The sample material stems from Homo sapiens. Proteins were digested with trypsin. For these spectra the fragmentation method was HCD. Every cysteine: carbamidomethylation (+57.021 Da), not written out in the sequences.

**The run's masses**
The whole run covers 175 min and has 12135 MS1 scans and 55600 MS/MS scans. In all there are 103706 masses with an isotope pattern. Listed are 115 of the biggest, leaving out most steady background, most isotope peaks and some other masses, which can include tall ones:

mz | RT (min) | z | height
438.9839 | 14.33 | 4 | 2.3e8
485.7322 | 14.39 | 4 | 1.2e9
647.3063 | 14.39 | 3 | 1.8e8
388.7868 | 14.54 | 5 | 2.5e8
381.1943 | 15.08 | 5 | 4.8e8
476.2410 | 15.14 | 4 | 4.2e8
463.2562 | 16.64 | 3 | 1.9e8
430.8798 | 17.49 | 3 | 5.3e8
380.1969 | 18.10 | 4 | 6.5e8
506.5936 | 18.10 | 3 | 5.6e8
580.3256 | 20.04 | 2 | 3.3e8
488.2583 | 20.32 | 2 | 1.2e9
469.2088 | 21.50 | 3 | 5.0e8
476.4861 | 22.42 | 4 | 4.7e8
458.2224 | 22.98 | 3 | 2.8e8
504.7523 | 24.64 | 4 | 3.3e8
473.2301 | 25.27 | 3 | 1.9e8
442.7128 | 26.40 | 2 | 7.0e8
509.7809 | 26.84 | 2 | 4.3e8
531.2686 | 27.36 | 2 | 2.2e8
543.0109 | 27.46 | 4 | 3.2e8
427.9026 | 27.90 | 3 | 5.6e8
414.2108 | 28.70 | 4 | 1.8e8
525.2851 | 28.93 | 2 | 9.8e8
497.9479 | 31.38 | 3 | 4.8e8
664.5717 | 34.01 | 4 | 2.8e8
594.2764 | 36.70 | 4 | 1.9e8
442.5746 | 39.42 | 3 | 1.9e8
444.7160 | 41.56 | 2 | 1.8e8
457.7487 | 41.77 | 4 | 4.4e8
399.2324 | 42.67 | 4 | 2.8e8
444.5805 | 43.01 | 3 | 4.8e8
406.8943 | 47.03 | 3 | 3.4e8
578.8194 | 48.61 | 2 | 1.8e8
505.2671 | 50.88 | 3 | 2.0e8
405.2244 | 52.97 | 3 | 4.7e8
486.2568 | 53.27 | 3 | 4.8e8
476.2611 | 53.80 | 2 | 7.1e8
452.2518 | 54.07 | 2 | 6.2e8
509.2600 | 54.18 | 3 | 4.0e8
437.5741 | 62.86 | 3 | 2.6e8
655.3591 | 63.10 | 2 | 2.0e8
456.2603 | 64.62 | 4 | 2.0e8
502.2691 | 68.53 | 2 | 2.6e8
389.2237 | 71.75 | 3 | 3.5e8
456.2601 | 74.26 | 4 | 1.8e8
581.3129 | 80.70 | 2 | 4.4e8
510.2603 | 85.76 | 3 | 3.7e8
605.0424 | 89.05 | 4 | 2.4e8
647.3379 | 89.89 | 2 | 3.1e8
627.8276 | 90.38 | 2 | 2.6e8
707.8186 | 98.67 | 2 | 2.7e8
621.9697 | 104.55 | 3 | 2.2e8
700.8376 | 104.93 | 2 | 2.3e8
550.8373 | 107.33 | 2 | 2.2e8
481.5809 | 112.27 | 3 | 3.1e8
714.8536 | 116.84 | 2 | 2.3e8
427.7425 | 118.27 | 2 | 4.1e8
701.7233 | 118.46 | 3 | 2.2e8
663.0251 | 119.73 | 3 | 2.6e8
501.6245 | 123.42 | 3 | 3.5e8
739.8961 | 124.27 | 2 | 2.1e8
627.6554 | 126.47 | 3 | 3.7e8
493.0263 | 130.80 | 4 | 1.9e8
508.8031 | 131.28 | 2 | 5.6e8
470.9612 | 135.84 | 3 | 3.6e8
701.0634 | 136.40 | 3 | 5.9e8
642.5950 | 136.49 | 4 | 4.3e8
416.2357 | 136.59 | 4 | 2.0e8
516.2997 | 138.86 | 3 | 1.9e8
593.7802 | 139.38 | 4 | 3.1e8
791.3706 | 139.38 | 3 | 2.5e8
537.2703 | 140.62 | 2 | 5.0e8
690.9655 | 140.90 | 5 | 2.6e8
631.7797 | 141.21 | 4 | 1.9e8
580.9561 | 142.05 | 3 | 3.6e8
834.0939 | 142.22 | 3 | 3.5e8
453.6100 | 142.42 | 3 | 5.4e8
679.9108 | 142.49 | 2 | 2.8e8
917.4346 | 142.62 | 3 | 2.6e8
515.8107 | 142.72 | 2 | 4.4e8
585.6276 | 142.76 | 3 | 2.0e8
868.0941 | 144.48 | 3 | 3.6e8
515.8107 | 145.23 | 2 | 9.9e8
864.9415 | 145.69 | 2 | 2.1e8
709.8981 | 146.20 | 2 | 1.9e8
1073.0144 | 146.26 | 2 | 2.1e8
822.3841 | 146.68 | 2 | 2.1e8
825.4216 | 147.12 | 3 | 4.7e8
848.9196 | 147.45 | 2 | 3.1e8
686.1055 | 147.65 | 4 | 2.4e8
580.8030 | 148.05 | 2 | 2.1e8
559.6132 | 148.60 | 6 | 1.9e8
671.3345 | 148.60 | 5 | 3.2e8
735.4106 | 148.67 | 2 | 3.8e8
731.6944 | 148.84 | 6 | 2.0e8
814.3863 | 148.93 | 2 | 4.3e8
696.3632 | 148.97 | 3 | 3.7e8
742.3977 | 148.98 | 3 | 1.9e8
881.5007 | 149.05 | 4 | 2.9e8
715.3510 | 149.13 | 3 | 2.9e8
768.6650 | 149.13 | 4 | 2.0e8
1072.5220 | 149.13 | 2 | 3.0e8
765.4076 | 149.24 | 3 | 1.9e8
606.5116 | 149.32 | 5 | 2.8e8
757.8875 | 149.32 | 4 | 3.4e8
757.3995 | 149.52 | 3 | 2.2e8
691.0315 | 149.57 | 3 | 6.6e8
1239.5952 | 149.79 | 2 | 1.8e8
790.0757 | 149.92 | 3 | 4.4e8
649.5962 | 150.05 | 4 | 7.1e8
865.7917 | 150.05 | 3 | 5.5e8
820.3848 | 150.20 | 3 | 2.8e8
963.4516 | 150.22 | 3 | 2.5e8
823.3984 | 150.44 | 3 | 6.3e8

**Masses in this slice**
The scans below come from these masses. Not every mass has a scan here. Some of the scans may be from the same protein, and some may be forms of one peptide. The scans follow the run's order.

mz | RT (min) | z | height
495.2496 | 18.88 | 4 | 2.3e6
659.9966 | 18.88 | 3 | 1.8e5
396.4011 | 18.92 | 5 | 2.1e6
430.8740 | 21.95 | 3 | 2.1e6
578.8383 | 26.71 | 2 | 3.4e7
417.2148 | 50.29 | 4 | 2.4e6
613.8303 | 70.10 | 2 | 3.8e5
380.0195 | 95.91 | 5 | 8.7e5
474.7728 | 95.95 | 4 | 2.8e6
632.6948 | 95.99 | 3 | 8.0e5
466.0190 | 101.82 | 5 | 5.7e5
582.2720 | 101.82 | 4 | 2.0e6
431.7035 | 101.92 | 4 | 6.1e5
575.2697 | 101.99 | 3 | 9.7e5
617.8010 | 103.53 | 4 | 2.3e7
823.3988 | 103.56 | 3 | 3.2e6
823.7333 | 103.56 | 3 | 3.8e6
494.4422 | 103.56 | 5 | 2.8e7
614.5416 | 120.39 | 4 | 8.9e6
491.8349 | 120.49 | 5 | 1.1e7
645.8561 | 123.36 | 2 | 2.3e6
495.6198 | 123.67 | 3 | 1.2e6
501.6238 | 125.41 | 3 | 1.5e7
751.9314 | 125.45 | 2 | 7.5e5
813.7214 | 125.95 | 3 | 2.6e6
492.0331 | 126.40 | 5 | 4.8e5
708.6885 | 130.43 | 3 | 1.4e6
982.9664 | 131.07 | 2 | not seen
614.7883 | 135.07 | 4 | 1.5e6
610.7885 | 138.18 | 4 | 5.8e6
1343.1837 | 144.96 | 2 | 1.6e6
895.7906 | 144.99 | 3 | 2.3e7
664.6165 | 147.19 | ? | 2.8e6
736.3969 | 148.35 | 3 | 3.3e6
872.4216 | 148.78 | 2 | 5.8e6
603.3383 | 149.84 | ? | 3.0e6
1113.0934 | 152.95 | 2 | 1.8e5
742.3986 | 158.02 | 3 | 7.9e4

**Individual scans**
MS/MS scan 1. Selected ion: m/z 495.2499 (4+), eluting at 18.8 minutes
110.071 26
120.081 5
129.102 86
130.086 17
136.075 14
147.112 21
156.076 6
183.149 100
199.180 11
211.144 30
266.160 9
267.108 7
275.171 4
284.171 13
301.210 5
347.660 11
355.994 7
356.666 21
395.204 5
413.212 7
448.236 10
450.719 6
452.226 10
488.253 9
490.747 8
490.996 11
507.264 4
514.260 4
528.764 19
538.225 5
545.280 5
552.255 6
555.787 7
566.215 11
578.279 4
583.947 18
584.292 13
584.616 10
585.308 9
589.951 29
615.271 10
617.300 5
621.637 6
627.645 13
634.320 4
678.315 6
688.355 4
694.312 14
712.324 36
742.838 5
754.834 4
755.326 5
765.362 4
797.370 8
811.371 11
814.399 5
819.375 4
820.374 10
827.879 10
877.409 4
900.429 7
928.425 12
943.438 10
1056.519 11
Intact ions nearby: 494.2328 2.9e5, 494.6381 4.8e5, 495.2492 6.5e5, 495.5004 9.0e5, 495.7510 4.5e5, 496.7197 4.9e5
Shortlist:
1) PIIEDRHGGYKPSDEHK - confident, 99%
Source protein: Creatine kinase B-type (CKB, P12277)
Peak annotations: a2+ = 183.149, y1-H2O+ = 129.102, y6+ = 712.324, b2+ = 211.144, y15+++ = 589.951, imm H = 110.071, y1+ = 147.112, y6++ = 356.666, y1-NH3+ = 130.086, imm Y = 136.075, y6-H2O+ = 694.312, y2+ = 284.171, y16+++ = 627.645, y6-H2O++ = 347.660, precursor-NH3++++ = 490.996, int(PSDEH) = 566.215, y14++ = 827.879, y5+ = 615.271, b9++ = 488.253, y2-H2O+ = 266.160, precursor-H2O++++ = 490.747, y3+ = 413.212, int(EH) = 267.108, y14+++ = 552.255, y3-H2O+ = 395.204, int(IEDR) = 514.260

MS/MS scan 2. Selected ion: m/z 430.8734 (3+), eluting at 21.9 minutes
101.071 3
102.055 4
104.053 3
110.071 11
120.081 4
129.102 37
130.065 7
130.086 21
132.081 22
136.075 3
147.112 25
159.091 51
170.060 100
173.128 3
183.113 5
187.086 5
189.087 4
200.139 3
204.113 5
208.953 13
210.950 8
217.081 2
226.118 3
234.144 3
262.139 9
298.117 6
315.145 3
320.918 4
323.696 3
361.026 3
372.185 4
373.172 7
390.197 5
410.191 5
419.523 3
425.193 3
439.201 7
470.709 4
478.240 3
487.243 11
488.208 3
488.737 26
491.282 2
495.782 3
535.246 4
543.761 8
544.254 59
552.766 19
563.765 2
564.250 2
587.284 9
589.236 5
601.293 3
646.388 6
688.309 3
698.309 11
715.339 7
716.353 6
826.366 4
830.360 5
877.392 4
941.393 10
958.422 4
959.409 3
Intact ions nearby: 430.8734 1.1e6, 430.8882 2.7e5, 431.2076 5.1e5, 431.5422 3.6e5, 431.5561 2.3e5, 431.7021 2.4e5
Shortlist:
1) WQVSREDQDK - confident, 99%
Source protein: Acetyl-CoA acetyltransferase, cytosolic (ACAT2, Q9BWD1)
Peak annotations: y9-NH3++ = 544.254, imm W = 159.091, y1-H2O+ = 129.102, y8++ = 488.737, y1+ = 147.112, y1-NH3+ = 130.086, y9++ = 552.766, y2+ = 262.139, y9-H2O++ = 543.761, y7++ = 439.201, y3-NH3+ = 373.172, b2-NH3+ = 298.117, y3-NH3++ = 187.086, y3+ = 390.197, imm E = 102.055, y3-H2O+ = 372.185, y7+ = 877.392, imm Q = 101.071, precursor-NH3+++ = 425.193, int(SRED) = 488.208, b2+ = 315.145

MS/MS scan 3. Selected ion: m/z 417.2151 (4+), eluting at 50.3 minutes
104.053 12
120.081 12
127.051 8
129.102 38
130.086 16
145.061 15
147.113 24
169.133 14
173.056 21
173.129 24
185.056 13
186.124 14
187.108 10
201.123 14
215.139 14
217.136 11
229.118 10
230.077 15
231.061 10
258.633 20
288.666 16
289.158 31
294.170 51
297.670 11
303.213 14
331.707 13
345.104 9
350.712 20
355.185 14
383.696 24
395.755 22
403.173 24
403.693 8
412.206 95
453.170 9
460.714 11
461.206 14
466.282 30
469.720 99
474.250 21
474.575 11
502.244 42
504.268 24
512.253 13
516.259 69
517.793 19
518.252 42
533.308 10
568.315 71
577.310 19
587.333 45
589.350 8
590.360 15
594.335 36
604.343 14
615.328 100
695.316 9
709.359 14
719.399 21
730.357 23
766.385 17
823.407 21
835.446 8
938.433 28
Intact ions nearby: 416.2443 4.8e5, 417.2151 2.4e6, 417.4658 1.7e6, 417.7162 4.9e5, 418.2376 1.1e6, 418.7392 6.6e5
Shortlist:
1) IMRDVIDGGDQYRK - confident, 99%
Source protein: Mitochondrial ribonuclease P catalytic subunit (PRORP, O15091)
Peak annotations: b5+ = 615.328, y8++ = 469.720, y7++ = 412.206, b4+ = 516.259, a5+ = 587.333, int(MRDV) = 502.244, y13+++ = 518.252, y1-H2O+ = 129.102, y4+ = 594.335, y4-NH3++ = 289.158, y3+ = 466.282, y8+ = 938.433, y1+ = 147.113, y6++ = 383.696, int(MRD) = 403.173, y7+ = 823.407, int(DG) = 173.056, b4++ = 258.633, y4-NH3+ = 577.310, y6+ = 766.385, y1-NH3+ = 130.086, int(DGG) = 230.077, int(DG-CO) = 145.061, y5++ = 355.185, y2+ = 303.213, y5+ = 709.359, int(ID-CO) = 201.123, y8-NH3++ = 461.206, imm M = 104.053, y12+++ = 474.575, a2+ = 217.136, y8-H2O++ = 460.714, y4++ = 297.670, int(ID) = 229.118, int(DGGD) = 345.104, y7-NH3++ = 403.693

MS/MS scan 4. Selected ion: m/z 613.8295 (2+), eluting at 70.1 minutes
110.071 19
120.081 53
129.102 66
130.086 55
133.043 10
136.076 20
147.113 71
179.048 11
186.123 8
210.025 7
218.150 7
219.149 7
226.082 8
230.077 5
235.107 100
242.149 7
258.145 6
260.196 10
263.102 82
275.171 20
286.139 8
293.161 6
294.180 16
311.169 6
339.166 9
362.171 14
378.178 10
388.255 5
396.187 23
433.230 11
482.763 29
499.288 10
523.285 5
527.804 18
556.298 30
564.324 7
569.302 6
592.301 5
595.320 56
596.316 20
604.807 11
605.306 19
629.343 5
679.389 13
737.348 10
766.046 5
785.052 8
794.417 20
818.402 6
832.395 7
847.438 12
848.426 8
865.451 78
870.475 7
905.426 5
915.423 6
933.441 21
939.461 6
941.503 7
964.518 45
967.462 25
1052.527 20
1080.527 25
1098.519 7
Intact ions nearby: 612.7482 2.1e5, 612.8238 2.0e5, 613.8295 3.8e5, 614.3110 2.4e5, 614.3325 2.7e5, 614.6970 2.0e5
Shortlist:
1) GDLAGRYYALK - confident, 99%
Source protein: Creatine kinase B-type (CKB, P12277)
Peak annotations: y1+ = 147.113, y1-H2O+ = 129.102, y1-NH3+ = 130.086, b9+ = 967.462, b5-H2O+ = 396.187, imm Y = 136.076, y9++ = 527.804, y2+ = 260.196, b4-H2O+ = 339.166, b3+ = 286.139, int(LAG) = 242.149, y7+ = 870.475, a3+ = 258.145, a9+ = 939.461

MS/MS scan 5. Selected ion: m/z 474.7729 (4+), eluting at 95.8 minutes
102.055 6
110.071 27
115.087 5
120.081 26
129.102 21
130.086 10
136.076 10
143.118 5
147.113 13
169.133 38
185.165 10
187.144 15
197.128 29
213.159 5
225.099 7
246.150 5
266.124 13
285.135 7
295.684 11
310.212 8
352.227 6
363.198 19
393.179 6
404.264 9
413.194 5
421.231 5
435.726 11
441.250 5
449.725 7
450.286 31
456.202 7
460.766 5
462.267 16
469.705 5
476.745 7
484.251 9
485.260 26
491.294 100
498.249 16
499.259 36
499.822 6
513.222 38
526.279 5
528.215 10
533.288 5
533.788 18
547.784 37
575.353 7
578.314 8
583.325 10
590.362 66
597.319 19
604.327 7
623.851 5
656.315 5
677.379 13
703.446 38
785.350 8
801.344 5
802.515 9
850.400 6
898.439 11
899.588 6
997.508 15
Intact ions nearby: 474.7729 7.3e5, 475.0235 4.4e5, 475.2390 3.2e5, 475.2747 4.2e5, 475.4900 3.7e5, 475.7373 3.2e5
Shortlist:
1) AGHFDKEIVPVLVSTRK - confident, 99%
Source protein: Acetyl-CoA acetyltransferase, cytosolic (ACAT2, Q9BWD1)
Peak annotations: y4+ = 491.294, y5+ = 590.362, y6+ = 703.446, int(VP-CO) = 169.133, b10++ = 547.784, b9++ = 499.259, y8++ = 450.286, int(VP) = 197.128, imm H = 110.071, imm F = 120.081, y1-H2O+ = 129.102, b11++ = 597.319, b9+ = 997.508, y1+ = 147.113, b3+ = 266.124, b8+ = 898.439, y5++ = 295.684, int(IV-CO) = 185.165, b5+ = 528.215, y1-NH3+ = 130.086, y3+ = 404.264, y7+ = 802.515, int(IVP) = 310.212, b7+ = 785.350, b8++ = 449.725, int(HF) = 285.135, y6++ = 352.227, y9++ = 499.822, b7++ = 393.179, imm E = 102.055, int(IV) = 213.159, b4+ = 413.194, y4++ = 246.150, b6+ = 656.315

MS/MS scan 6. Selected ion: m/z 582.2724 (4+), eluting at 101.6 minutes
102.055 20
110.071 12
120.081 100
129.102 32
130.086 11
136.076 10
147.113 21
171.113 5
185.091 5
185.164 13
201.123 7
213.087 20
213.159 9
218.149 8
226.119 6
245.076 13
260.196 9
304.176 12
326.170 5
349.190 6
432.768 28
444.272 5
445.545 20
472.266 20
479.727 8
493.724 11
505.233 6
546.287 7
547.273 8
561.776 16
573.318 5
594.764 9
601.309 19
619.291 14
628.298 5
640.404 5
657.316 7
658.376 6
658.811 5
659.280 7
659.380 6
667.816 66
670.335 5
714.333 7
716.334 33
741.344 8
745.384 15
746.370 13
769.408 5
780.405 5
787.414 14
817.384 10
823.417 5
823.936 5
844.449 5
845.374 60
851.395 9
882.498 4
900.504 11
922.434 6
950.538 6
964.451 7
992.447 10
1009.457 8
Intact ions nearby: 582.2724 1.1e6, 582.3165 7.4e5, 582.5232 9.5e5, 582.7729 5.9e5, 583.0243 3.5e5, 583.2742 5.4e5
Shortlist:
1) RFPAEDEFPDLSAHNNHMAK - confident, 99%
Source protein: Creatine kinase B-type (CKB, P12277)
Peak annotations: imm F = 120.081, y12++ = 667.816, b7+ = 845.374, b6+ = 716.334, y1-H2O+ = 129.102, y1+ = 147.113, b4+ = 472.266, imm E = 102.055, int(PD) = 213.087, y12+++ = 445.545, b5+ = 601.309, y10++ = 561.776, y11++ = 619.291, int(ED) = 245.076, imm H = 110.071, b2+ = 304.176, y1-NH3+ = 130.086, a7+ = 817.384, b8+ = 992.447, y7+ = 851.395, y13++ = 741.344, y2+ = 218.149, y9+ = 1009.457, y2-NH3+ = 201.123, y6+ = 714.333, a8+ = 964.451, y3+ = 349.190, y8+ = 922.434, y9++ = 505.233, int(PDL) = 326.170, y12-H2O++ = 658.811, int(PD-CO) = 185.091, a4+ = 444.272

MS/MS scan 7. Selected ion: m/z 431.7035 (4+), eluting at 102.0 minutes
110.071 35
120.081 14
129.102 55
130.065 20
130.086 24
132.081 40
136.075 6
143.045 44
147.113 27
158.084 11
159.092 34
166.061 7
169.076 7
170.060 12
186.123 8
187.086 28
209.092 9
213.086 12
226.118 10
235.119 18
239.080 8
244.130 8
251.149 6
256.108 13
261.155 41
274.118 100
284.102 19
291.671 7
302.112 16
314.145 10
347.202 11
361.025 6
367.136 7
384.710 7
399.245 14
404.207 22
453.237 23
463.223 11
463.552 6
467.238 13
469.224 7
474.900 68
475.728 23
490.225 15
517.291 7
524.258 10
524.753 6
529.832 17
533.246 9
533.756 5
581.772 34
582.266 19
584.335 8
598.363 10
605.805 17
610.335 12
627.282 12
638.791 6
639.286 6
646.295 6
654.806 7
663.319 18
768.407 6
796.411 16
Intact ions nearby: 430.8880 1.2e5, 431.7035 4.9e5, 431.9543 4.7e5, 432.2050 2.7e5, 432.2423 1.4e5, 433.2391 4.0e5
Shortlist:
1) DWPDARGIWHNDNK - confident, 99%
Source protein: Creatine kinase B-type (CKB, P12277) (or a close relative)
Peak annotations: a2+ = 274.118, y12+++ = 474.900, y1-H2O+ = 129.102, y2+ = 261.155, imm H = 110.071, imm W = 159.092, y1+ = 147.113, y1-NH3+ = 130.086, y10+++ = 404.207, b2-H2O+ = 284.102, y11++ = 663.319, y10++ = 605.805, b2+ = 302.112, y4+ = 490.225, int(PD) = 213.086, y5+ = 627.282, y5++ = 314.145, y2-NH3+ = 244.130, y11-NH3++ = 654.806, int(HND) = 367.136

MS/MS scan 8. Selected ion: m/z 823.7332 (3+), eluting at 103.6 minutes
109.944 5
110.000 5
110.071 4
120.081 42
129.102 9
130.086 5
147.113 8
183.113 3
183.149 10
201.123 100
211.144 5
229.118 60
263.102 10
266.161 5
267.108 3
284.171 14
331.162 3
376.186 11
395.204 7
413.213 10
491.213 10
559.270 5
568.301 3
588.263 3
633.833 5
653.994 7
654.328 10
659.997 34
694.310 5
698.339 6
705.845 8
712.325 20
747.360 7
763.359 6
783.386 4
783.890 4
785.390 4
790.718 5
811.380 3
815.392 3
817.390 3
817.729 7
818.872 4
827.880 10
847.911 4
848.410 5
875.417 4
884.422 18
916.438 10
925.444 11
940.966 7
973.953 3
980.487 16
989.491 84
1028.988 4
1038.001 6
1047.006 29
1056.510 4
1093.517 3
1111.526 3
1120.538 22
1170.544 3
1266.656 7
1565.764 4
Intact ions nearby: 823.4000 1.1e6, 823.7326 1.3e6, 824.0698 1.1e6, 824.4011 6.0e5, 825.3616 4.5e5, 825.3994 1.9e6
Shortlist:
1) DLFDPIIEDRHGGYKPSDEHK as its M+1 isotope - confident, 99%
Source protein: Creatine kinase B-type (CKB, P12277)
Peak annotations: a2+ = 201.123, y17++ = 989.491, b2+ = 229.118, imm F = 120.081, y18++ = 1047.006, y19++ = 1120.538, y6+ = 712.325, y15++ = 884.422, y17-H2O++ = 980.487, y2+ = 284.171, b3+ = 376.186, y3+ = 413.213, int(FD) = 263.102, b4+ = 491.213, int(PI-CO) = 183.149, y14++ = 827.880, y1-H2O+ = 129.102, y1+ = 147.113, y12++ = 705.845, y3-H2O+ = 395.204, y19+++ = 747.360, y16++ = 940.966, precursor-NH3+++ = 817.729, y18-H2O++ = 1038.001, y18+++ = 698.339, y13++ = 763.359, int(PI) = 211.144, y2-H2O+ = 266.161, y10++ = 559.270, y1-NH3+ = 130.086, y6-H2O+ = 694.310, y15-H2O++ = 875.417, imm H = 110.071, y14-H2O++ = 818.872, int(EH) = 267.108, y19-H2O++ = 1111.526, precursor-H2O+++ = 817.390, b5+ = 588.263

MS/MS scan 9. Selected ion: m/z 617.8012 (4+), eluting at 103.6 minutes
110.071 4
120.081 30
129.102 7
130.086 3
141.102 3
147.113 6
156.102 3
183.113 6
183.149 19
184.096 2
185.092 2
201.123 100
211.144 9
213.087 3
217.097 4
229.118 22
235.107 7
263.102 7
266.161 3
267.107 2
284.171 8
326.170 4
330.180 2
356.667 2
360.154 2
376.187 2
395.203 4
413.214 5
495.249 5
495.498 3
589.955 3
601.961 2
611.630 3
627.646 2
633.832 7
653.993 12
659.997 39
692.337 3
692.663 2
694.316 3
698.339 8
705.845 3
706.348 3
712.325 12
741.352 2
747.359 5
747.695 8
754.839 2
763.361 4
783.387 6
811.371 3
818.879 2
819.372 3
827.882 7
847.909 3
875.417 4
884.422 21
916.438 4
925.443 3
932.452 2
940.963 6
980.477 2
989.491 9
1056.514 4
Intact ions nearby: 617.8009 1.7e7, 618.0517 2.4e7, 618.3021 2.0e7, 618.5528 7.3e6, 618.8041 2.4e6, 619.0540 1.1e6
Compared with scan 1, the neutral mass is about 490.21 Da heavier. The peaks in common include scan 1's y1+, y2+, y3+, y6+, y6++, y14++, y15+++ and y16+++.
Shortlist:
1) DLFDPIIEDRHGGYKPSDEHK - confident, 99%
Source protein: Creatine kinase B-type (CKB, P12277)
Peak annotations: a2+ = 201.123, y17+++ = 659.997, imm F = 120.081, b2+ = 229.118, y15++ = 884.422, int(PI-CO) = 183.149, y6+ = 712.325, int(PI) = 211.144, y17++ = 989.491, y18+++ = 698.339, y19+++ 13C = 747.695, y2+ = 284.171, int(FD) = 263.102, y14++ = 827.882, int(FD-CO) = 235.107, y1-H2O+ = 129.102, y1+ = 147.113, y16++ = 940.963, y3+ = 413.214, y19+++ = 747.359, int(DPI) = 326.170, y15-H2O++ = 875.417, y13++ = 763.361, imm H = 110.071, y3-H2O+ = 395.203, y15+++ = 589.955, int(DP) = 213.087, y12++ 13C = 706.348, y6-H2O+ = 694.316, y2-H2O+ = 266.161, y1-NH3+ = 130.086, y12++ = 705.845, y14-NH3++ = 819.372, int(FDP) = 360.154, int(PS) = 185.092, y16+++ = 627.646, y14-H2O++ = 818.879, b3+ = 376.187, y16-NH3++ = 932.452, int(EH) = 267.107, y6++ = 356.667, y17-H2O++ = 980.477

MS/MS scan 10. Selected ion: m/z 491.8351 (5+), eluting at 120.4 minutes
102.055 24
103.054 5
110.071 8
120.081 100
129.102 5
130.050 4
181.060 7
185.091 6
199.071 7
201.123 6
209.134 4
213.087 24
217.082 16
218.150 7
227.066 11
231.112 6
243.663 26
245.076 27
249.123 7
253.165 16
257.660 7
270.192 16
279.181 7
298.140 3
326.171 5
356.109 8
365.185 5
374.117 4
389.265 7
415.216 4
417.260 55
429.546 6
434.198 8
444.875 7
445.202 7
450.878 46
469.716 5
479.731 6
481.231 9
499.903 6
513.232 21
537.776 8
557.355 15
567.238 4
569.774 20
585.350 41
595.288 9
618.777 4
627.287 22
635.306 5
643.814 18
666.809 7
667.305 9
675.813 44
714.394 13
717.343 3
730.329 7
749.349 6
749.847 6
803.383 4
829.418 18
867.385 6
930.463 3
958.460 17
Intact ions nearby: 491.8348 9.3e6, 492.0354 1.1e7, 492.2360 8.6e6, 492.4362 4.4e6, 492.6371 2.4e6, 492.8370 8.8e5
Shortlist:
1) LRFPAEDEFPDLSAHNNHM(ox)AK - confident, 99%
Source protein: Creatine kinase B-type (CKB, P12277)
Peak annotations: imm F = 120.081, b3+ = 417.260, y12+++ = 450.878, y12++ = 675.813, b5+ = 585.350, int(ED) = 245.076, int(PD) = 213.087, imm E = 102.055, y11++ = 627.287, y9++ = 513.232, y10++ = 569.774, b7+ = 829.418, y12-CH4SO++ = 643.814, b8+ = 958.460, b2+ = 270.192, b2-NH3+ = 253.165, int(ED-CO) = 217.082, a5+ = 557.355, b6+ = 714.394, int(ED-H2O) = 227.066, y11-CH4SO++ = 595.288, y12-NH3++ = 667.305, y9-CH4SO++ = 481.231, y10-CH4SO++ = 537.776, int(EDE-H2O) = 356.109, imm H = 110.071, y7++ = 434.198, b4++ = 257.660, y2+ = 218.150, y6+ = 730.329, y12-H2O++ = 666.809, a3+ = 389.265, b8++ = 479.731, y2-NH3+ = 201.123, y13+++ = 499.903, y13++ 13C = 749.847, int(PD-CO) = 185.091, y7+ = 867.385, y13++ = 749.349, y8++ = 469.716, y1-H2O+ = 129.102, y3+ = 365.185, int(PDL) = 326.171, b3++ = 209.134, int(EDE) = 374.117, y11-NH3++ = 618.777, b7++ = 415.216, int(PAE) = 298.140, a8+ = 930.463

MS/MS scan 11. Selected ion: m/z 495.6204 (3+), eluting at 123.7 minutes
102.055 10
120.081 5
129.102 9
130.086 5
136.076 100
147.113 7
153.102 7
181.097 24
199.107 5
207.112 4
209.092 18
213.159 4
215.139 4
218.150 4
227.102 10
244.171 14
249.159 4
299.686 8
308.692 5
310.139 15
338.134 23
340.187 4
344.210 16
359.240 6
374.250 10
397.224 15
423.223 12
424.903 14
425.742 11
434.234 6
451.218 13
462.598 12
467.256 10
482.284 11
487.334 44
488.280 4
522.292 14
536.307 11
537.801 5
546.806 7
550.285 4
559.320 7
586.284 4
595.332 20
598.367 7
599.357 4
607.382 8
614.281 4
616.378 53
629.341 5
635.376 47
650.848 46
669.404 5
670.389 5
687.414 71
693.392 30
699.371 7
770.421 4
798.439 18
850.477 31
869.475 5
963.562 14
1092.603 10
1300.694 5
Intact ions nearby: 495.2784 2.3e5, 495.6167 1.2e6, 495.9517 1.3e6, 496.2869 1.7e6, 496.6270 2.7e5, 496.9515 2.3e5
Shortlist:
1) VLT(-h2o)PELYAELRAK - probable, 90%
Source protein: Creatine kinase B-type (CKB, P12277)
Peak annotations: imm Y = 136.076, y6+ = 687.414, y5+ = 616.378, b6+ = 635.376, y4+ = 487.334, y7+ = 850.477, y12++ = 693.392, int(T(-h2o)P) = 181.097, y10++ = 595.332, int(PE-H2O) = 209.092, b7+ = 798.439, y6++ = 344.210, y10+++ = 397.224, int(T(-h2o)PE) = 310.139, b5+ = 522.292, y4++ = 244.171, y11+++ = 424.903, y8+ = 963.562, int(LT(-h2o)PE) = 423.223, y12+++ = 462.598, y8++ = 482.284, y7++ = 425.742, imm E = 102.055, int(PE) = 227.102, y3+ = 374.250, y9+ = 1092.603, y1-H2O+ = 129.102, a6+ = 607.382, y5-H2O++ = 299.686, int(T(-h2o)P-CO) = 153.102, y5-H2O+ = 598.367, y9++ = 546.806, y1+ = 147.113, y9-H2O++ = 537.801, y6-NH3+ = 670.389, y1-NH3+ = 130.086, int(PE-CO) = 199.107, b8+ = 869.475, y6-H2O+ = 669.404, y5++ = 308.692, int(PEL) = 340.187, y2+ = 218.150, b2+ = 213.159

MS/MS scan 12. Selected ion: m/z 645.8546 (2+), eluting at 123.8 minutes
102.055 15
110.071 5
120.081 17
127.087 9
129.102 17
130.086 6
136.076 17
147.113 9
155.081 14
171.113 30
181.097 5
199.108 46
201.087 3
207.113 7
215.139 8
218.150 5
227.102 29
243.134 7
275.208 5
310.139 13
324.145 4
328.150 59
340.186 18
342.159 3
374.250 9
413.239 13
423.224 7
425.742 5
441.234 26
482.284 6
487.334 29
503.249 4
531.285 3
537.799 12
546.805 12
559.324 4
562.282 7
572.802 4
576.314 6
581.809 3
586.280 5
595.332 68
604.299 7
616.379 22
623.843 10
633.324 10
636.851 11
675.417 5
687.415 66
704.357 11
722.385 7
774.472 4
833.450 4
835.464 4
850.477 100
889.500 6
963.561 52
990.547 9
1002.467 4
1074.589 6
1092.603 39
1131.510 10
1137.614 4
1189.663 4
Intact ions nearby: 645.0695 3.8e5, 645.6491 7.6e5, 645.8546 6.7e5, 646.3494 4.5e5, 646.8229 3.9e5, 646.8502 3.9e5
Compared with scan 11, the neutral mass is about 194.14 Da lighter. Shared peaks include scan 11's y6+, y7+, y7++, y8+, y8++, y9+, y9++ and y10++. Moved by the same mass: that scan's b5+ to 328.150 (b3+ here), b6+ to 441.234 (b4+ here), b7+ to 604.299 (b5+ here).
Shortlist:
1) TPELYAELRAK - confident, 99%
Source protein: Creatine kinase B-type (CKB, P12277)
Peak annotations: y7+ = 850.477, y10++ = 595.332, y6+ = 687.415, b3+ = 328.150, y8+ = 963.561, b2+ = 199.108, y9+ = 1092.603, a2+ = 171.113, y4+ = 487.334, int(PE) = 227.102, b4+ = 441.234, y5+ = 616.379, int(PEL) = 340.186, imm Y = 136.076, y1-H2O+ = 129.102, imm E = 102.055, b3-H2O+ = 310.139, a4+ = 413.239, y9++ = 546.805, y9-H2O++ = 537.799, precursor-H2O++ = 636.851, y1+ = 147.113, y3+ = 374.250, int(EL-CO) = 215.139, b4-H2O+ = 423.224, b5+ = 604.299, int(EL) = 243.134, y1-NH3+ = 130.086, y9-H2O+ = 1074.589, y8++ = 482.284, y7++ = 425.742, y2+ = 218.150, b2-H2O+ = 181.097, int(PELY) = 503.249, y10+ = 1189.663, y7-NH3+ = 833.450, b10++ = 572.802, int(AE) = 201.087

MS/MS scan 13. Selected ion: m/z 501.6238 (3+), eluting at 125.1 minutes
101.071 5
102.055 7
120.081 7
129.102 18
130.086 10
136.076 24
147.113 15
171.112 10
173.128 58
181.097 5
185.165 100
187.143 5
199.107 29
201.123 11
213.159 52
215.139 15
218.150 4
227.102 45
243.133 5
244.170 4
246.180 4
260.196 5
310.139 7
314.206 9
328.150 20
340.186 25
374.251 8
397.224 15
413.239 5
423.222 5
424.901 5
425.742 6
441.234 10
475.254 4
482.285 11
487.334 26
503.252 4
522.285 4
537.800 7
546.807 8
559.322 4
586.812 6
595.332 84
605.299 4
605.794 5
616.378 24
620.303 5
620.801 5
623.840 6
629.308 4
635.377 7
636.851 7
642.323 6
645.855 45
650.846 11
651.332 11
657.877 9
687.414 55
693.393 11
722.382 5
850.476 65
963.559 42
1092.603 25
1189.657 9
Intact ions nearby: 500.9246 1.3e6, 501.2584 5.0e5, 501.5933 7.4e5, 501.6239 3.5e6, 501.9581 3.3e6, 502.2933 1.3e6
Against scan 11, this peptide measures about 18.01 Da heavier. Shared peaks include scan 11's y7+, y7++, y8+, y8++, y9+, y9++, y10++ and y10+++.
Shortlist:
1) VLTPELYAELRAK - confident, 99%
Source protein: Creatine kinase B-type (CKB, P12277)
Peak annotations: a2+ = 185.165, y10++ = 595.332, y7+ = 850.476, y6+ = 687.414, b2+ = 213.159, int(PE) = 227.102, y11++ = 645.855, y8+ = 963.559, int(TP) = 199.107, y4+ = 487.334, int(PEL) = 340.186, y9+ = 1092.603, y5+ = 616.378, imm Y = 136.076, int(TPE) = 328.150, y1-H2O+ = 129.102, int(LT) = 215.139, y1+ = 147.113, y10+++ = 397.224, y8++ = 482.285, y2-NH3+ = 201.123, y12-H2O++ = 693.393, int(TP-CO) = 171.112, y1-NH3+ = 130.086, int(LTPE) = 441.234, y10+ = 1189.657, b3+ = 314.206, y3+ = 374.251, y9++ = 546.807, imm E = 102.055, y9-H2O++ = 537.800, b6-H2O+ = 635.377, int(TPE-H2O) = 310.139, y11-H2O++ = 636.851, y7++ = 425.742, y10-NH3++ = 586.812, int(LT-CO) = 187.143, int(EL) = 243.133, int(TP-H2O) = 181.097, y4++ = 244.170, y2+ = 218.150, int(PELY) = 503.252

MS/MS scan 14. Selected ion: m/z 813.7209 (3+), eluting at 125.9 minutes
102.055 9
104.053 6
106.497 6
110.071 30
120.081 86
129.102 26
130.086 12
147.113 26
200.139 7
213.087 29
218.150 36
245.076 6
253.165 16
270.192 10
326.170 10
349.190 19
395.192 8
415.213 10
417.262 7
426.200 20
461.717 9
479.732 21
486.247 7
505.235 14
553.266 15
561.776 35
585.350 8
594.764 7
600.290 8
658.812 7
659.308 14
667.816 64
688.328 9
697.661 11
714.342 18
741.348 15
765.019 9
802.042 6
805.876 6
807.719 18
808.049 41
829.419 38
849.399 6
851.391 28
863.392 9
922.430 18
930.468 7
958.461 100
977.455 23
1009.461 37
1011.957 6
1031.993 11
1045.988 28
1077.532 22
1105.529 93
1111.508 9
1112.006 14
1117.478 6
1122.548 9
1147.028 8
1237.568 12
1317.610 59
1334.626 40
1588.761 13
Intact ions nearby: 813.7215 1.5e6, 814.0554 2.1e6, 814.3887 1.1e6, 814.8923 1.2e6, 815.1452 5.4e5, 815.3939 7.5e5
Relative to scan 10, the neutral mass is about 16.00 Da lighter. Shared peaks include that scan's b2+, b3+, b5+, b7+, b7++, b8+, b8++ and y2+. Moved by the same mass, divided by the ion's charge: scan 10's y3+ to 349.190, y7+ to 851.391, y7++ to 426.200, y8++ to 461.717, y9++ to 505.235.
Shortlist:
1) LRFPAEDEFPDLSAHNNHMAK - confident, 99%
Source protein: Creatine kinase B-type (CKB, P12277)
Peak annotations: b8+ = 958.461, b9+ = 1105.529, imm F = 120.081, y12++ = 667.816, b11+ = 1317.610, precursor-NH3+++ = 808.049, y12+ = 1334.626, b7+ = 829.419, y9+ = 1009.461, y2+ = 218.150, y10++ = 561.776, imm H = 110.071, int(PD) = 213.087, y7+ = 851.391, b18++ = 1045.988, y1+ = 147.113, y1-H2O+ = 129.102, b17++ = 977.455, a9+ = 1077.532, b8++ = 479.732, y7++ = 426.200, y3+ = 349.190, y8+ = 922.430, precursor-H2O+++ = 807.719, b2-NH3+ = 253.165, y13++ = 741.348, b9++ = 553.266, y9++ = 505.235, b11++ = 659.308, b19++ 13C = 1112.006, b14+ = 1588.761, y11+ = 1237.568, y1-NH3+ = 130.086, b7++ = 415.213, b2+ = 270.192, int(PDL) = 326.170, y10+ = 1122.548, imm E = 102.055, y8++ = 461.717, b19++ = 1111.508, y15++ = 863.392, b20++ = 1147.028, b5+ = 585.350, y5+ = 600.290, y12-H2O++ = 658.812, a8+ = 930.468, y4+ = 486.247, b3+ = 417.262, y2-H2O+ = 200.139, int(ED) = 245.076, y18++ = 1011.957, y14++ = 805.876, imm M = 104.053

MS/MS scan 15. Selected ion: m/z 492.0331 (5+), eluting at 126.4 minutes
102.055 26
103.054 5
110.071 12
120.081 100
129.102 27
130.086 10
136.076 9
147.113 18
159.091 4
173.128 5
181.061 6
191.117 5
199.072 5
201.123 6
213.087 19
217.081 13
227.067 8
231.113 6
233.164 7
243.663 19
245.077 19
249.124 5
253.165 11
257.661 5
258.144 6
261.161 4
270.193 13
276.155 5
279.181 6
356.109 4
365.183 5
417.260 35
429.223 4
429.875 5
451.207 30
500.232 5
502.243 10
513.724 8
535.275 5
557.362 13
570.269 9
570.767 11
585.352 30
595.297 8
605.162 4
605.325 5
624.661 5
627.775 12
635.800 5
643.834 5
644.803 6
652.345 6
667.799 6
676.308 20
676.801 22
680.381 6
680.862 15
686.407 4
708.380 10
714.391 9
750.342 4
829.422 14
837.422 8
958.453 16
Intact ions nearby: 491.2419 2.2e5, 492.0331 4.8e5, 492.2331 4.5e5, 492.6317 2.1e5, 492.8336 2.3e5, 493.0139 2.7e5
Against scan 10, the neutral mass is about 0.99 Da heavier. Shared peaks include scan 10's b2+, b3+, b4++, b5+, b6+, b7+, b8+ and y3+. Shifted by that mass, divided by the ion's charge: scan 10's y9++ to 513.724, y10++ to 570.269, y11++ to 627.775, y12++ to 676.308, y12+++ to 451.207.
Shortlist:
1) LRFPAEDEFPDLSAHNN(deam)HM(ox)AK - possible, 60%
2) LRFPAEDEFPDLSAHN(deam)NHM(ox)AK - unlikely, 35%
Source protein: Creatine kinase B-type (CKB, P12277)
Peak annotations under the best match: imm F = 120.081, b3+ = 417.260, b5+ = 585.352, y12+++ = 451.207, y1-H2O+ = 129.102, imm E = 102.055, y12++ = 676.308, int(PD) = 213.087, int(ED) = 245.077, y1+ = 147.113, b8+ = 958.453, b7+ = 829.422, b2+ = 270.193, int(ED-CO) = 217.081, y11++ = 627.775, imm H = 110.071, b2-NH3+ = 253.165, y10++ 13C = 570.767, y1-NH3+ = 130.086, y4+ = 502.243, b6+ = 714.391, y10++ = 570.269, y9++ = 513.724, int(ED-H2O) = 227.067, y2-NH3+ = 201.123, y12-NH3++ = 667.799, b4++ = 257.661, y3+ = 365.183, y13+++ = 500.232

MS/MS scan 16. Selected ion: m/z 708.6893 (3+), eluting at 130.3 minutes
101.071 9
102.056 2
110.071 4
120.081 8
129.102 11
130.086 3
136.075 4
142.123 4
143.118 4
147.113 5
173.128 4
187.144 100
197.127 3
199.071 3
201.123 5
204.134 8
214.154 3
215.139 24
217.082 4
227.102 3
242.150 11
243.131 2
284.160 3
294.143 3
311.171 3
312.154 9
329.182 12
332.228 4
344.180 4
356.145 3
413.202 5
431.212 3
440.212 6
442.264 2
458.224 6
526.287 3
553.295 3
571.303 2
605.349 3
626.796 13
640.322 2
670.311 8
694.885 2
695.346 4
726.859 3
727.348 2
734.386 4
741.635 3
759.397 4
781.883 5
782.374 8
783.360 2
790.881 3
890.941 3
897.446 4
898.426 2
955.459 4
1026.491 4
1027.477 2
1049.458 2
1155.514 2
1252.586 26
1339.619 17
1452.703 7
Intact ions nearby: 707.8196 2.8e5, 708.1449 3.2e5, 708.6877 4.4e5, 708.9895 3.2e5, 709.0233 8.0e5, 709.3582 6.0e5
Shortlist:
1) TIESIQLSPEEYECLKGK - confident, 99%
Source protein: Mitochondrial ribonuclease P catalytic subunit (PRORP, O15091)
Peak annotations: a2+ = 187.144, y10+ = 1252.586, b2+ = 215.139, y11+ = 1339.619, y10++ = 626.796, int(SIQ) = 329.182, int(IQ) = 242.150, y1-H2O+ = 129.102, imm Q = 101.071, y2+ = 204.134, y13-NH3++ = 782.374, y11++ = 670.311, y12+ = 1452.703, int(ESIQ) = 458.224, y1+ = 147.113, int(SI) = 201.123, b4-H2O+ = 413.202, y13-H2O++ = 781.883, y7+ = 897.446, imm Y = 136.075, y6+ = 734.386, y16++ = 955.459, y8+ = 1026.491, int(SI-CO) = 173.128, y3+ = 332.228, b3+ = 344.180, int(ES) = 217.082, int(IQ-CO) = 214.154, y5+ = 605.349, b2-H2O+ = 197.127, y13++ = 790.881, int(SIQ-H2O) = 311.171, int(PE) = 227.102, b5-H2O+ = 526.287, y15++ = 890.941, int(ES-H2O) = 199.071, b4+ = 431.212, int(PEE) = 356.145, y1-NH3+ = 130.086, y12++ = 726.859, int(IE) = 243.131, int(SIQL) = 442.264, imm E = 102.056

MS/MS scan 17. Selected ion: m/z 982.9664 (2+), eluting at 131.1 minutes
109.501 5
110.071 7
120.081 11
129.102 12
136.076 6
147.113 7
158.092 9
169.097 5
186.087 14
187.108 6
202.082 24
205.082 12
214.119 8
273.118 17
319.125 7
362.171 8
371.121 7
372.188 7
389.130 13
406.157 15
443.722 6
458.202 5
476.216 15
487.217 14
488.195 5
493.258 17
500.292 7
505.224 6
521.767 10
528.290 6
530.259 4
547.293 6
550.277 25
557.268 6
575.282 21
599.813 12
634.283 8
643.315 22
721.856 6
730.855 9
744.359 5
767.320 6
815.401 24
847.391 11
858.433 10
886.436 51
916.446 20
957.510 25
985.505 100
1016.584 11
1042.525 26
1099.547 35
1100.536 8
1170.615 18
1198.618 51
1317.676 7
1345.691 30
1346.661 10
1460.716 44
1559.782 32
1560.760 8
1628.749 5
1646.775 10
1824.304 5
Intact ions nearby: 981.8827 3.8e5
Shortlist:
1) RGTGGVDTAAVGGVFDVSNAD - confident, 99%
Source protein: Creatine kinase B-type (CKB, P12277)
Peak annotations: b11+ = 985.505, b14+ = 1198.618, b10+ = 886.436, b16+ = 1460.716, b13+ = 1099.547, b17+ = 1559.782, b15+ = 1345.691, b12+ = 1042.525, b13++ = 550.277, a11+ = 957.510, int(SN) = 202.082, b9+ = 815.401, b7+ = 643.315, b20++ = 916.446, a14+ = 1170.615, int(SNA) = 273.118, b11++ = 493.258, y4+ = 406.157, y5-H2O+ = 487.217, int(NA) = 186.087, y4-NH3+ = 389.130, y2+ = 205.082, b14++ = 599.813, imm F = 120.081, b12++ = 521.767, b16++ = 730.855, int(NA-CO) = 158.092, int(GGV) = 214.119, int(VFD) = 362.171, a6+ = 500.292, int(VSNA) = 372.188, y3+ = 319.125, b16-H2O++ = 721.856, int(VS) = 187.108, b6+ = 528.290, y5+ = 505.224, y7+ = 767.320, b10++ = 443.722, b8+ = 744.359, y5-NH3+ = 488.195, int(VS-H2O) = 169.097

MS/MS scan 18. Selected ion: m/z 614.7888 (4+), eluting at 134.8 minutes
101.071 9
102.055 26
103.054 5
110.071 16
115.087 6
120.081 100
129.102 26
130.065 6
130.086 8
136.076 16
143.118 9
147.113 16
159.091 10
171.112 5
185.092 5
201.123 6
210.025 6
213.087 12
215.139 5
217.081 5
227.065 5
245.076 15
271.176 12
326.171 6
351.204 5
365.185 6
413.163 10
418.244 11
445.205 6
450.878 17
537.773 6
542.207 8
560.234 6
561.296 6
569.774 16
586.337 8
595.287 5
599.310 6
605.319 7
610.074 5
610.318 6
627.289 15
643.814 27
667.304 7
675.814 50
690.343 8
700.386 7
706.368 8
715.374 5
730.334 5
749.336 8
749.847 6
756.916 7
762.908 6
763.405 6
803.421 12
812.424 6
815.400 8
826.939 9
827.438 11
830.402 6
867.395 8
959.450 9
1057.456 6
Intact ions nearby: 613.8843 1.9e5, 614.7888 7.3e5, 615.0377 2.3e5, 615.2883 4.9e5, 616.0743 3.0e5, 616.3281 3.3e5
Compared with scan 10, this peptide measures about 0.99 Da heavier. The peaks in common include that scan's y3+, y6+, y7+, y10++, y11++, y12++ and y12+++. Shifted by that mass: that scan's b2+ to 271.176, b3+ to 418.244, b5+ to 586.337, b6+ to 715.374, b7+ to 830.402.
Shortlist:
1) LR(cit)FPAEDEFPDLSAHNNHM(ox)AK - possible, 55%
Source protein: Creatine kinase B-type (CKB, P12277), if the peptide is right
Peak annotations: imm F = 120.081, y12++ = 675.814, y12-CH4SO++ = 643.814, imm E = 102.055, y1-H2O+ = 129.102, y12+++ = 450.878, y10++ = 569.774, y1+ = 147.113, imm H = 110.071, int(ED) = 245.076, y11++ = 627.289, int(PD) = 213.087, b2+ = 271.176, b3+ = 418.244, int(PAED) = 413.163, b8+ = 959.450, y1-NH3+ = 130.086, y7+ = 867.395, int(PAEDE) = 542.207, b5+ = 586.337, y12-NH3++ = 667.304, y2-NH3+ = 201.123, int(FPAE) = 445.205, b7+ = 830.402, y10-CH4SO++ = 537.773, int(PDL) = 326.171, y3+ = 365.185, int(PD-CO) = 185.092, y6+ = 730.334, y11-CH4SO++ = 595.287, b6+ = 715.374, int(ED-CO) = 217.081, int(ED-H2O) = 227.065

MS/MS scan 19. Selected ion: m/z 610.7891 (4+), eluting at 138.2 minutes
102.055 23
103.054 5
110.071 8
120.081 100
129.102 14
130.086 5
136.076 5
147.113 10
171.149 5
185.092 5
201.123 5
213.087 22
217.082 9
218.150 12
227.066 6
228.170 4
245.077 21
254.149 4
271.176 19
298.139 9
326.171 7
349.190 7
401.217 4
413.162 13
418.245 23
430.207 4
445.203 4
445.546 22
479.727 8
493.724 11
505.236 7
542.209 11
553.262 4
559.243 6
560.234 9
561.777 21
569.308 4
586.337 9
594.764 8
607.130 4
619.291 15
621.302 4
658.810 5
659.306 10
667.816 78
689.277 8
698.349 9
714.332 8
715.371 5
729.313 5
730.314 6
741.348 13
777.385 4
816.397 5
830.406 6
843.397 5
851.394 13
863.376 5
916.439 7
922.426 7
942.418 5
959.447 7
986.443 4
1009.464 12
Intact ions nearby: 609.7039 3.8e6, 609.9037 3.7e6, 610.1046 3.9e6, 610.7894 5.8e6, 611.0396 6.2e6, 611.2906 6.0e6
Relative to scan 14, the neutral mass is about 0.99 Da heavier. The peaks in common include scan 14's y3+, y7+, y8+, y9+, y9++, y10++, y12++ and y13++. Shifted by that mass: that scan's b2+ to 271.176, b3+ to 418.245, b5+ to 586.337, b7+ to 830.406, b8+ to 959.447.
Shortlist:
1) LR(cit)FPAEDEFPDLSAHNNHMAK - probable, 85%
Source protein: Creatine kinase B-type (CKB, P12277)
Peak annotations: imm F = 120.081, y12++ = 667.816, b3+ = 418.245, imm E = 102.055, y12+++ = 445.546, int(PD) = 213.087, int(ED) = 245.077, y10++ = 561.777, b2+ = 271.176, y11++ = 619.291, y1-H2O+ = 129.102, y13++ = 741.348, y7+ = 851.394, y9+ = 1009.464, y2+ = 218.150, int(PAEDE) = 542.209, y12-NH3++ = 659.306, y1+ = 147.113, b5+ = 586.337, b6-NH3+ = 698.349, int(ED-CO) = 217.082, int(PAE) = 298.139, imm H = 110.071, y6+ = 714.332, int(PAEDEF) = 689.277, y8+ = 922.426, b8+ = 959.447, int(PDL) = 326.171, y3+ = 349.190, y9++ = 505.236, int(ED-H2O) = 227.066, b7+ = 830.406, b8-NH3+ = 942.418, y12-H2O++ = 658.810, y2-NH3+ = 201.123, y1-NH3+ = 130.086, int(PD-CO) = 185.092, b6+ = 715.371, b5-NH3+ = 569.308, b3-NH3+ = 401.217, b2-NH3+ = 254.149, y10-NH3++ = 553.262, int(PDLSAH) = 621.302

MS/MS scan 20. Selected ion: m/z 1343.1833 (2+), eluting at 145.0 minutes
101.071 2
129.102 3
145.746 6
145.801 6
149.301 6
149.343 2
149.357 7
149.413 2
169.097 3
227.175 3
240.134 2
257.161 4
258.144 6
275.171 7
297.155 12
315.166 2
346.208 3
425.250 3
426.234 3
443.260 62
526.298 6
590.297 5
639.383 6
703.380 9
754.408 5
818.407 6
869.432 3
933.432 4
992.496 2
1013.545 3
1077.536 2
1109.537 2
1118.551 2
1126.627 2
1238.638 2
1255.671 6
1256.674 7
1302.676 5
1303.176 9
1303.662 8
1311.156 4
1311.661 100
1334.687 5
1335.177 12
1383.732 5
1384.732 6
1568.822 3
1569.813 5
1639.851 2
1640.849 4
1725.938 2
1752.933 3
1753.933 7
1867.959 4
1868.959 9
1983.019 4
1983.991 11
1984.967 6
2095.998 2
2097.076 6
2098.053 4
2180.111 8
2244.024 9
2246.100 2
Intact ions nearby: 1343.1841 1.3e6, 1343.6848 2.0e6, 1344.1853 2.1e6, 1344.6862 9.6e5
Shortlist:
1) LLIEMEQRLEQGQAIDDLM(ox)PAQK - confident, 99%
Source protein: Creatine kinase B-type (CKB, P12277)
Peak annotations: y4+ = 443.260, int(PAQ) = 297.155, b16+ 13C = 1868.959, y6+ = 703.380, b10+ 13C = 1256.674, y2+ = 275.171, y2-NH3+ = 258.144, y7+ = 818.407, b10+ = 1255.671, y5-CH4SO+ = 526.298, b11+ 13C = 1384.732, y6-CH4SO+ = 639.383, y7-CH4SO+ = 754.408, y5+ = 590.297, b13+ 13C = 1569.813, b11+ = 1383.732, y2-H2O+ = 257.161, b16+ = 1867.959, b14+ 13C = 1640.849, y8+ = 933.432, b8+ = 1013.545, b13+ = 1568.822, b2+ = 227.175, y4-NH3+ = 426.234, b15+ = 1752.933, y1-H2O+ = 129.102, y8-CH4SO+ = 869.432, y4-H2O+ = 425.250, y3+ = 346.208, b10-NH3+ = 1238.638, b9+ = 1126.627, b14+ = 1639.851, imm Q = 101.071

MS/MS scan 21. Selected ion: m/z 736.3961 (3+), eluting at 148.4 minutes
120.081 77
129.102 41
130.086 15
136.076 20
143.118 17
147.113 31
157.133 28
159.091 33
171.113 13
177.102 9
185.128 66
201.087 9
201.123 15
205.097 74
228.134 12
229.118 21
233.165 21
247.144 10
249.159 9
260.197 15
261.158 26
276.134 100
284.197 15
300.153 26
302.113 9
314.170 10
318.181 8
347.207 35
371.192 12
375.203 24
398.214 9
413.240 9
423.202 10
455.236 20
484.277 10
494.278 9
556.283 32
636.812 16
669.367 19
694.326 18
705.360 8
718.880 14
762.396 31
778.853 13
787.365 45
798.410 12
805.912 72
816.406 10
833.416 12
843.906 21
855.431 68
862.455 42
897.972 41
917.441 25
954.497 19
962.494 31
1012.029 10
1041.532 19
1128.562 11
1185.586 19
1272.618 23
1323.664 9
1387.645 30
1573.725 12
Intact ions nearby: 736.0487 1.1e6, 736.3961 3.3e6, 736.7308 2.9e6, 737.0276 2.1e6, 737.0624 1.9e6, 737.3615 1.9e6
Shortlist:
1) LAVEALSSLD(-h2o)GDLAGRYYALK - possible, 40%
2) LAVEALSSLDGD(-h2o)LAGRYYALK - possible, 40%
Source protein: Creatine kinase B-type (CKB, P12277)
Peak annotations under the best match: y15++ = 805.912, b2+ = 185.128, y16++ = 862.455, y1-H2O+ = 129.102, y17++ = 897.972, y18++ = 962.494, y14++ = 762.396, y1+ = 147.113, a2+ = 157.133, int(AVE) = 300.153, imm Y = 136.076, b3+ = 284.197, y1-NH3+ = 130.086, y2+ = 260.197, y13++ = 718.880, int(AVEA) = 371.192, b5+ = 484.277, y19++ = 1012.029, int(EAL) = 314.170, y12+ = 1323.664, b4+ = 413.240

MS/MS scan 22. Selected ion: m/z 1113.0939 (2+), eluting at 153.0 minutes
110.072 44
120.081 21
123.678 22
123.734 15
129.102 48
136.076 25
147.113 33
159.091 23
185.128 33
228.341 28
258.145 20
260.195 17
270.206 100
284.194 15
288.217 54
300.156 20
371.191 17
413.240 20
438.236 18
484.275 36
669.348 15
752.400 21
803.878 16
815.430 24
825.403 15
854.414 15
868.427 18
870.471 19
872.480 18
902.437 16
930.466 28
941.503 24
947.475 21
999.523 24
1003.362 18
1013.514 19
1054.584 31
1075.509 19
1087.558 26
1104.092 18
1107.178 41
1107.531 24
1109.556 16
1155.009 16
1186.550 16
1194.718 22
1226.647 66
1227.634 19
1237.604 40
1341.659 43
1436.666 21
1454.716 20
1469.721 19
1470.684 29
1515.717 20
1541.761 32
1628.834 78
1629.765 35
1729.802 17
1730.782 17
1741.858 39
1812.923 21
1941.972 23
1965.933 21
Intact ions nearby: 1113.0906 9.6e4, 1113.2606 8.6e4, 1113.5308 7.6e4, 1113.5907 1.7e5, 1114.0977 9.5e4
Relative to scan 4, the neutral mass is about 998.53 Da heavier. The peaks in common include scan 4's y1+, y2+ and y7+.
Shortlist:
1) LAVEALSSLDGDLAGRYYALK - confident, 99%
Source protein: Creatine kinase B-type (CKB, P12277)
Peak annotations: y15+ = 1628.834, y11+ = 1226.647, y1-H2O+ = 129.102, y12+ = 1341.659, b5+ = 484.275, b2+ = 185.128, y1+ = 147.113, y14+ = 1541.761, y9+ = 1054.584, imm Y = 136.076, y8+ = 941.503, b10+ = 999.523, y18+ = 1941.972, b19+ = 1965.933, y17+ = 1812.923, b4+ = 413.240, y7+ = 870.471, precursor-H2O++ = 1104.092, y2+ = 260.195, int(AVEA) = 371.191, b3+ = 284.194

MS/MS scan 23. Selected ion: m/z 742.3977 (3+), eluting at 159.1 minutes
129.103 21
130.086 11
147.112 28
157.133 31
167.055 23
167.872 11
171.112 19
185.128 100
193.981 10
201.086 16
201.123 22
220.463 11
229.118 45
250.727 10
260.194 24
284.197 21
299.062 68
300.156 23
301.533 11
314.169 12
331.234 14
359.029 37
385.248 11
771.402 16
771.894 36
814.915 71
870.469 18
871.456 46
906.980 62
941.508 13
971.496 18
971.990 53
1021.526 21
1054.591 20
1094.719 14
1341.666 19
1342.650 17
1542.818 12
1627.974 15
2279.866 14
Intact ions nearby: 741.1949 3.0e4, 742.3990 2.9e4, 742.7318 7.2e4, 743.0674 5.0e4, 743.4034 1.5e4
The same neutral mass as scan 22, at another charge, but 6 min later. Recurring here: that scan's b2+, b3+, y1+, y2+, y7+, y8+, y9+ and y12+.
Shortlist:
1) LAVEALSSLDGDLAGRYYALK - confident, 99%
Source protein: Creatine kinase B-type (CKB, P12277)
Peak annotations: b2+ = 185.128, y15++ = 814.915, y17++ = 906.980, y16++ = 871.456, int(VE) = 229.118, a2+ = 157.133, y1+ = 147.112, y2+ = 260.194, int(AVE) = 300.156, int(LS) = 201.123, y1-H2O+ = 129.103, b3+ = 284.197, y9+ = 1054.591, int(AV) = 171.112, y12+ = 1341.666, y18++ = 971.496, y7+ = 870.469, int(EA) = 201.086, y14++ = 771.402, y3+ = 331.234, y8+ = 941.508, int(EAL) = 314.169, y1-NH3+ = 130.086

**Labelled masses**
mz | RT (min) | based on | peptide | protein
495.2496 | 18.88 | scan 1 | PIIEDRHGGYKPSDEHK | CKB
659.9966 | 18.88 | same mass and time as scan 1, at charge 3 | PIIEDRHGGYKPSDEHK | CKB
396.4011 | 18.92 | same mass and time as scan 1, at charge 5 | PIIEDRHGGYKPSDEHK | CKB
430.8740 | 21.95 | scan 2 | WQVSREDQDK | ACAT2
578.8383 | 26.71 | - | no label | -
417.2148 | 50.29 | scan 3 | IMRDVIDGGDQYRK | PRORP
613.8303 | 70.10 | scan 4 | GDLAGRYYALK | CKB
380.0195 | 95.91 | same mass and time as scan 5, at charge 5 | AGHFDKEIVPVLVSTRK | ACAT2
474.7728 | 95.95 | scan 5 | AGHFDKEIVPVLVSTRK | ACAT2
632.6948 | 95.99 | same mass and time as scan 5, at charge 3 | AGHFDKEIVPVLVSTRK | ACAT2
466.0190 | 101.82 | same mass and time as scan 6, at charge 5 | RFPAEDEFPDLSAHNNHMAK | CKB
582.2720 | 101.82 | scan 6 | RFPAEDEFPDLSAHNNHMAK | CKB
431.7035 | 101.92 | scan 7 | DWPDARGIWHNDNK | CKB (or a close relative)
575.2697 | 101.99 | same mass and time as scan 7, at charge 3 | DWPDARGIWHNDNK | CKB (or a close relative)
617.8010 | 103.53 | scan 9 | DLFDPIIEDRHGGYKPSDEHK | CKB
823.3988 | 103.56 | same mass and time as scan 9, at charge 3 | DLFDPIIEDRHGGYKPSDEHK | CKB
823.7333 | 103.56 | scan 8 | DLFDPIIEDRHGGYKPSDEHK as its M+1 isotope | CKB
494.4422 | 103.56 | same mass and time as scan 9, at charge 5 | DLFDPIIEDRHGGYKPSDEHK | CKB
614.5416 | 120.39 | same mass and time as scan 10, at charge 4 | LRFPAEDEFPDLSAHNNHM(ox)AK | CKB
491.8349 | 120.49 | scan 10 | LRFPAEDEFPDLSAHNNHM(ox)AK | CKB
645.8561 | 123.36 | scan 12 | TPELYAELRAK | CKB
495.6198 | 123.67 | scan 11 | VLT(-h2o)PELYAELRAK | CKB
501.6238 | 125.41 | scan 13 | VLTPELYAELRAK | CKB
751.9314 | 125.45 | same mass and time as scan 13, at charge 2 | VLTPELYAELRAK | CKB
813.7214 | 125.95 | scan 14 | LRFPAEDEFPDLSAHNNHMAK | CKB
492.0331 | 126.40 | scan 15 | LRFPAEDEFPDLSAHNN(deam)HM(ox)AK (site uncertain) | CKB
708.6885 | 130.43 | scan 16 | TIESIQLSPEEYECLKGK | PRORP
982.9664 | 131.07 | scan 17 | RGTGGVDTAAVGGVFDVSNAD | CKB
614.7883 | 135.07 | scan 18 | LR(cit)FPAEDEFPDLSAHNNHM(ox)AK (uncertain) | CKB, if the peptide is right
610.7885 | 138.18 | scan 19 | LR(cit)FPAEDEFPDLSAHNNHMAK | CKB
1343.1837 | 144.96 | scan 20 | LLIEMEQRLEQGQAIDDLM(ox)PAQK | CKB
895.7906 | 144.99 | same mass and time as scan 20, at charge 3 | LLIEMEQRLEQGQAIDDLM(ox)PAQK | CKB
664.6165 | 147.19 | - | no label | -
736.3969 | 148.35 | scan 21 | LAVEALSSLD(-h2o)GDLAGRYYALK (site uncertain) | CKB
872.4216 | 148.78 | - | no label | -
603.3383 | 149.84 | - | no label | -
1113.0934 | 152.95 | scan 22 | LAVEALSSLDGDLAGRYYALK | CKB
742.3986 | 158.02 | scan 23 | LAVEALSSLDGDLAGRYYALK | CKB

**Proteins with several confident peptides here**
- Scans 1, 4, 6, 7, 8, 9, 10, 11, 12, 13, 14, 15, 17, 19, 20, 21, 22 and 23: 11 peptides of Creatine kinase B-type (CKB, P12277). These scans cover residues 12-45, 87-107, 157-177, 210-223, 320-340 and 359-381 of its 381 residues. 1 of the peptides could also come from a close relative. Scan 18 may belong here too.
- Scans 2 and 5: 2 peptides of Acetyl-CoA acetyltransferase, cytosolic (ACAT2, Q9BWD1). These scans cover residues 171-180 and 195-211 of its 397 residues.
- Scans 3 and 16: 2 peptides of Mitochondrial ribonuclease P catalytic subunit (PRORP, O15091). These scans cover residues 354-385 of its 583 residues.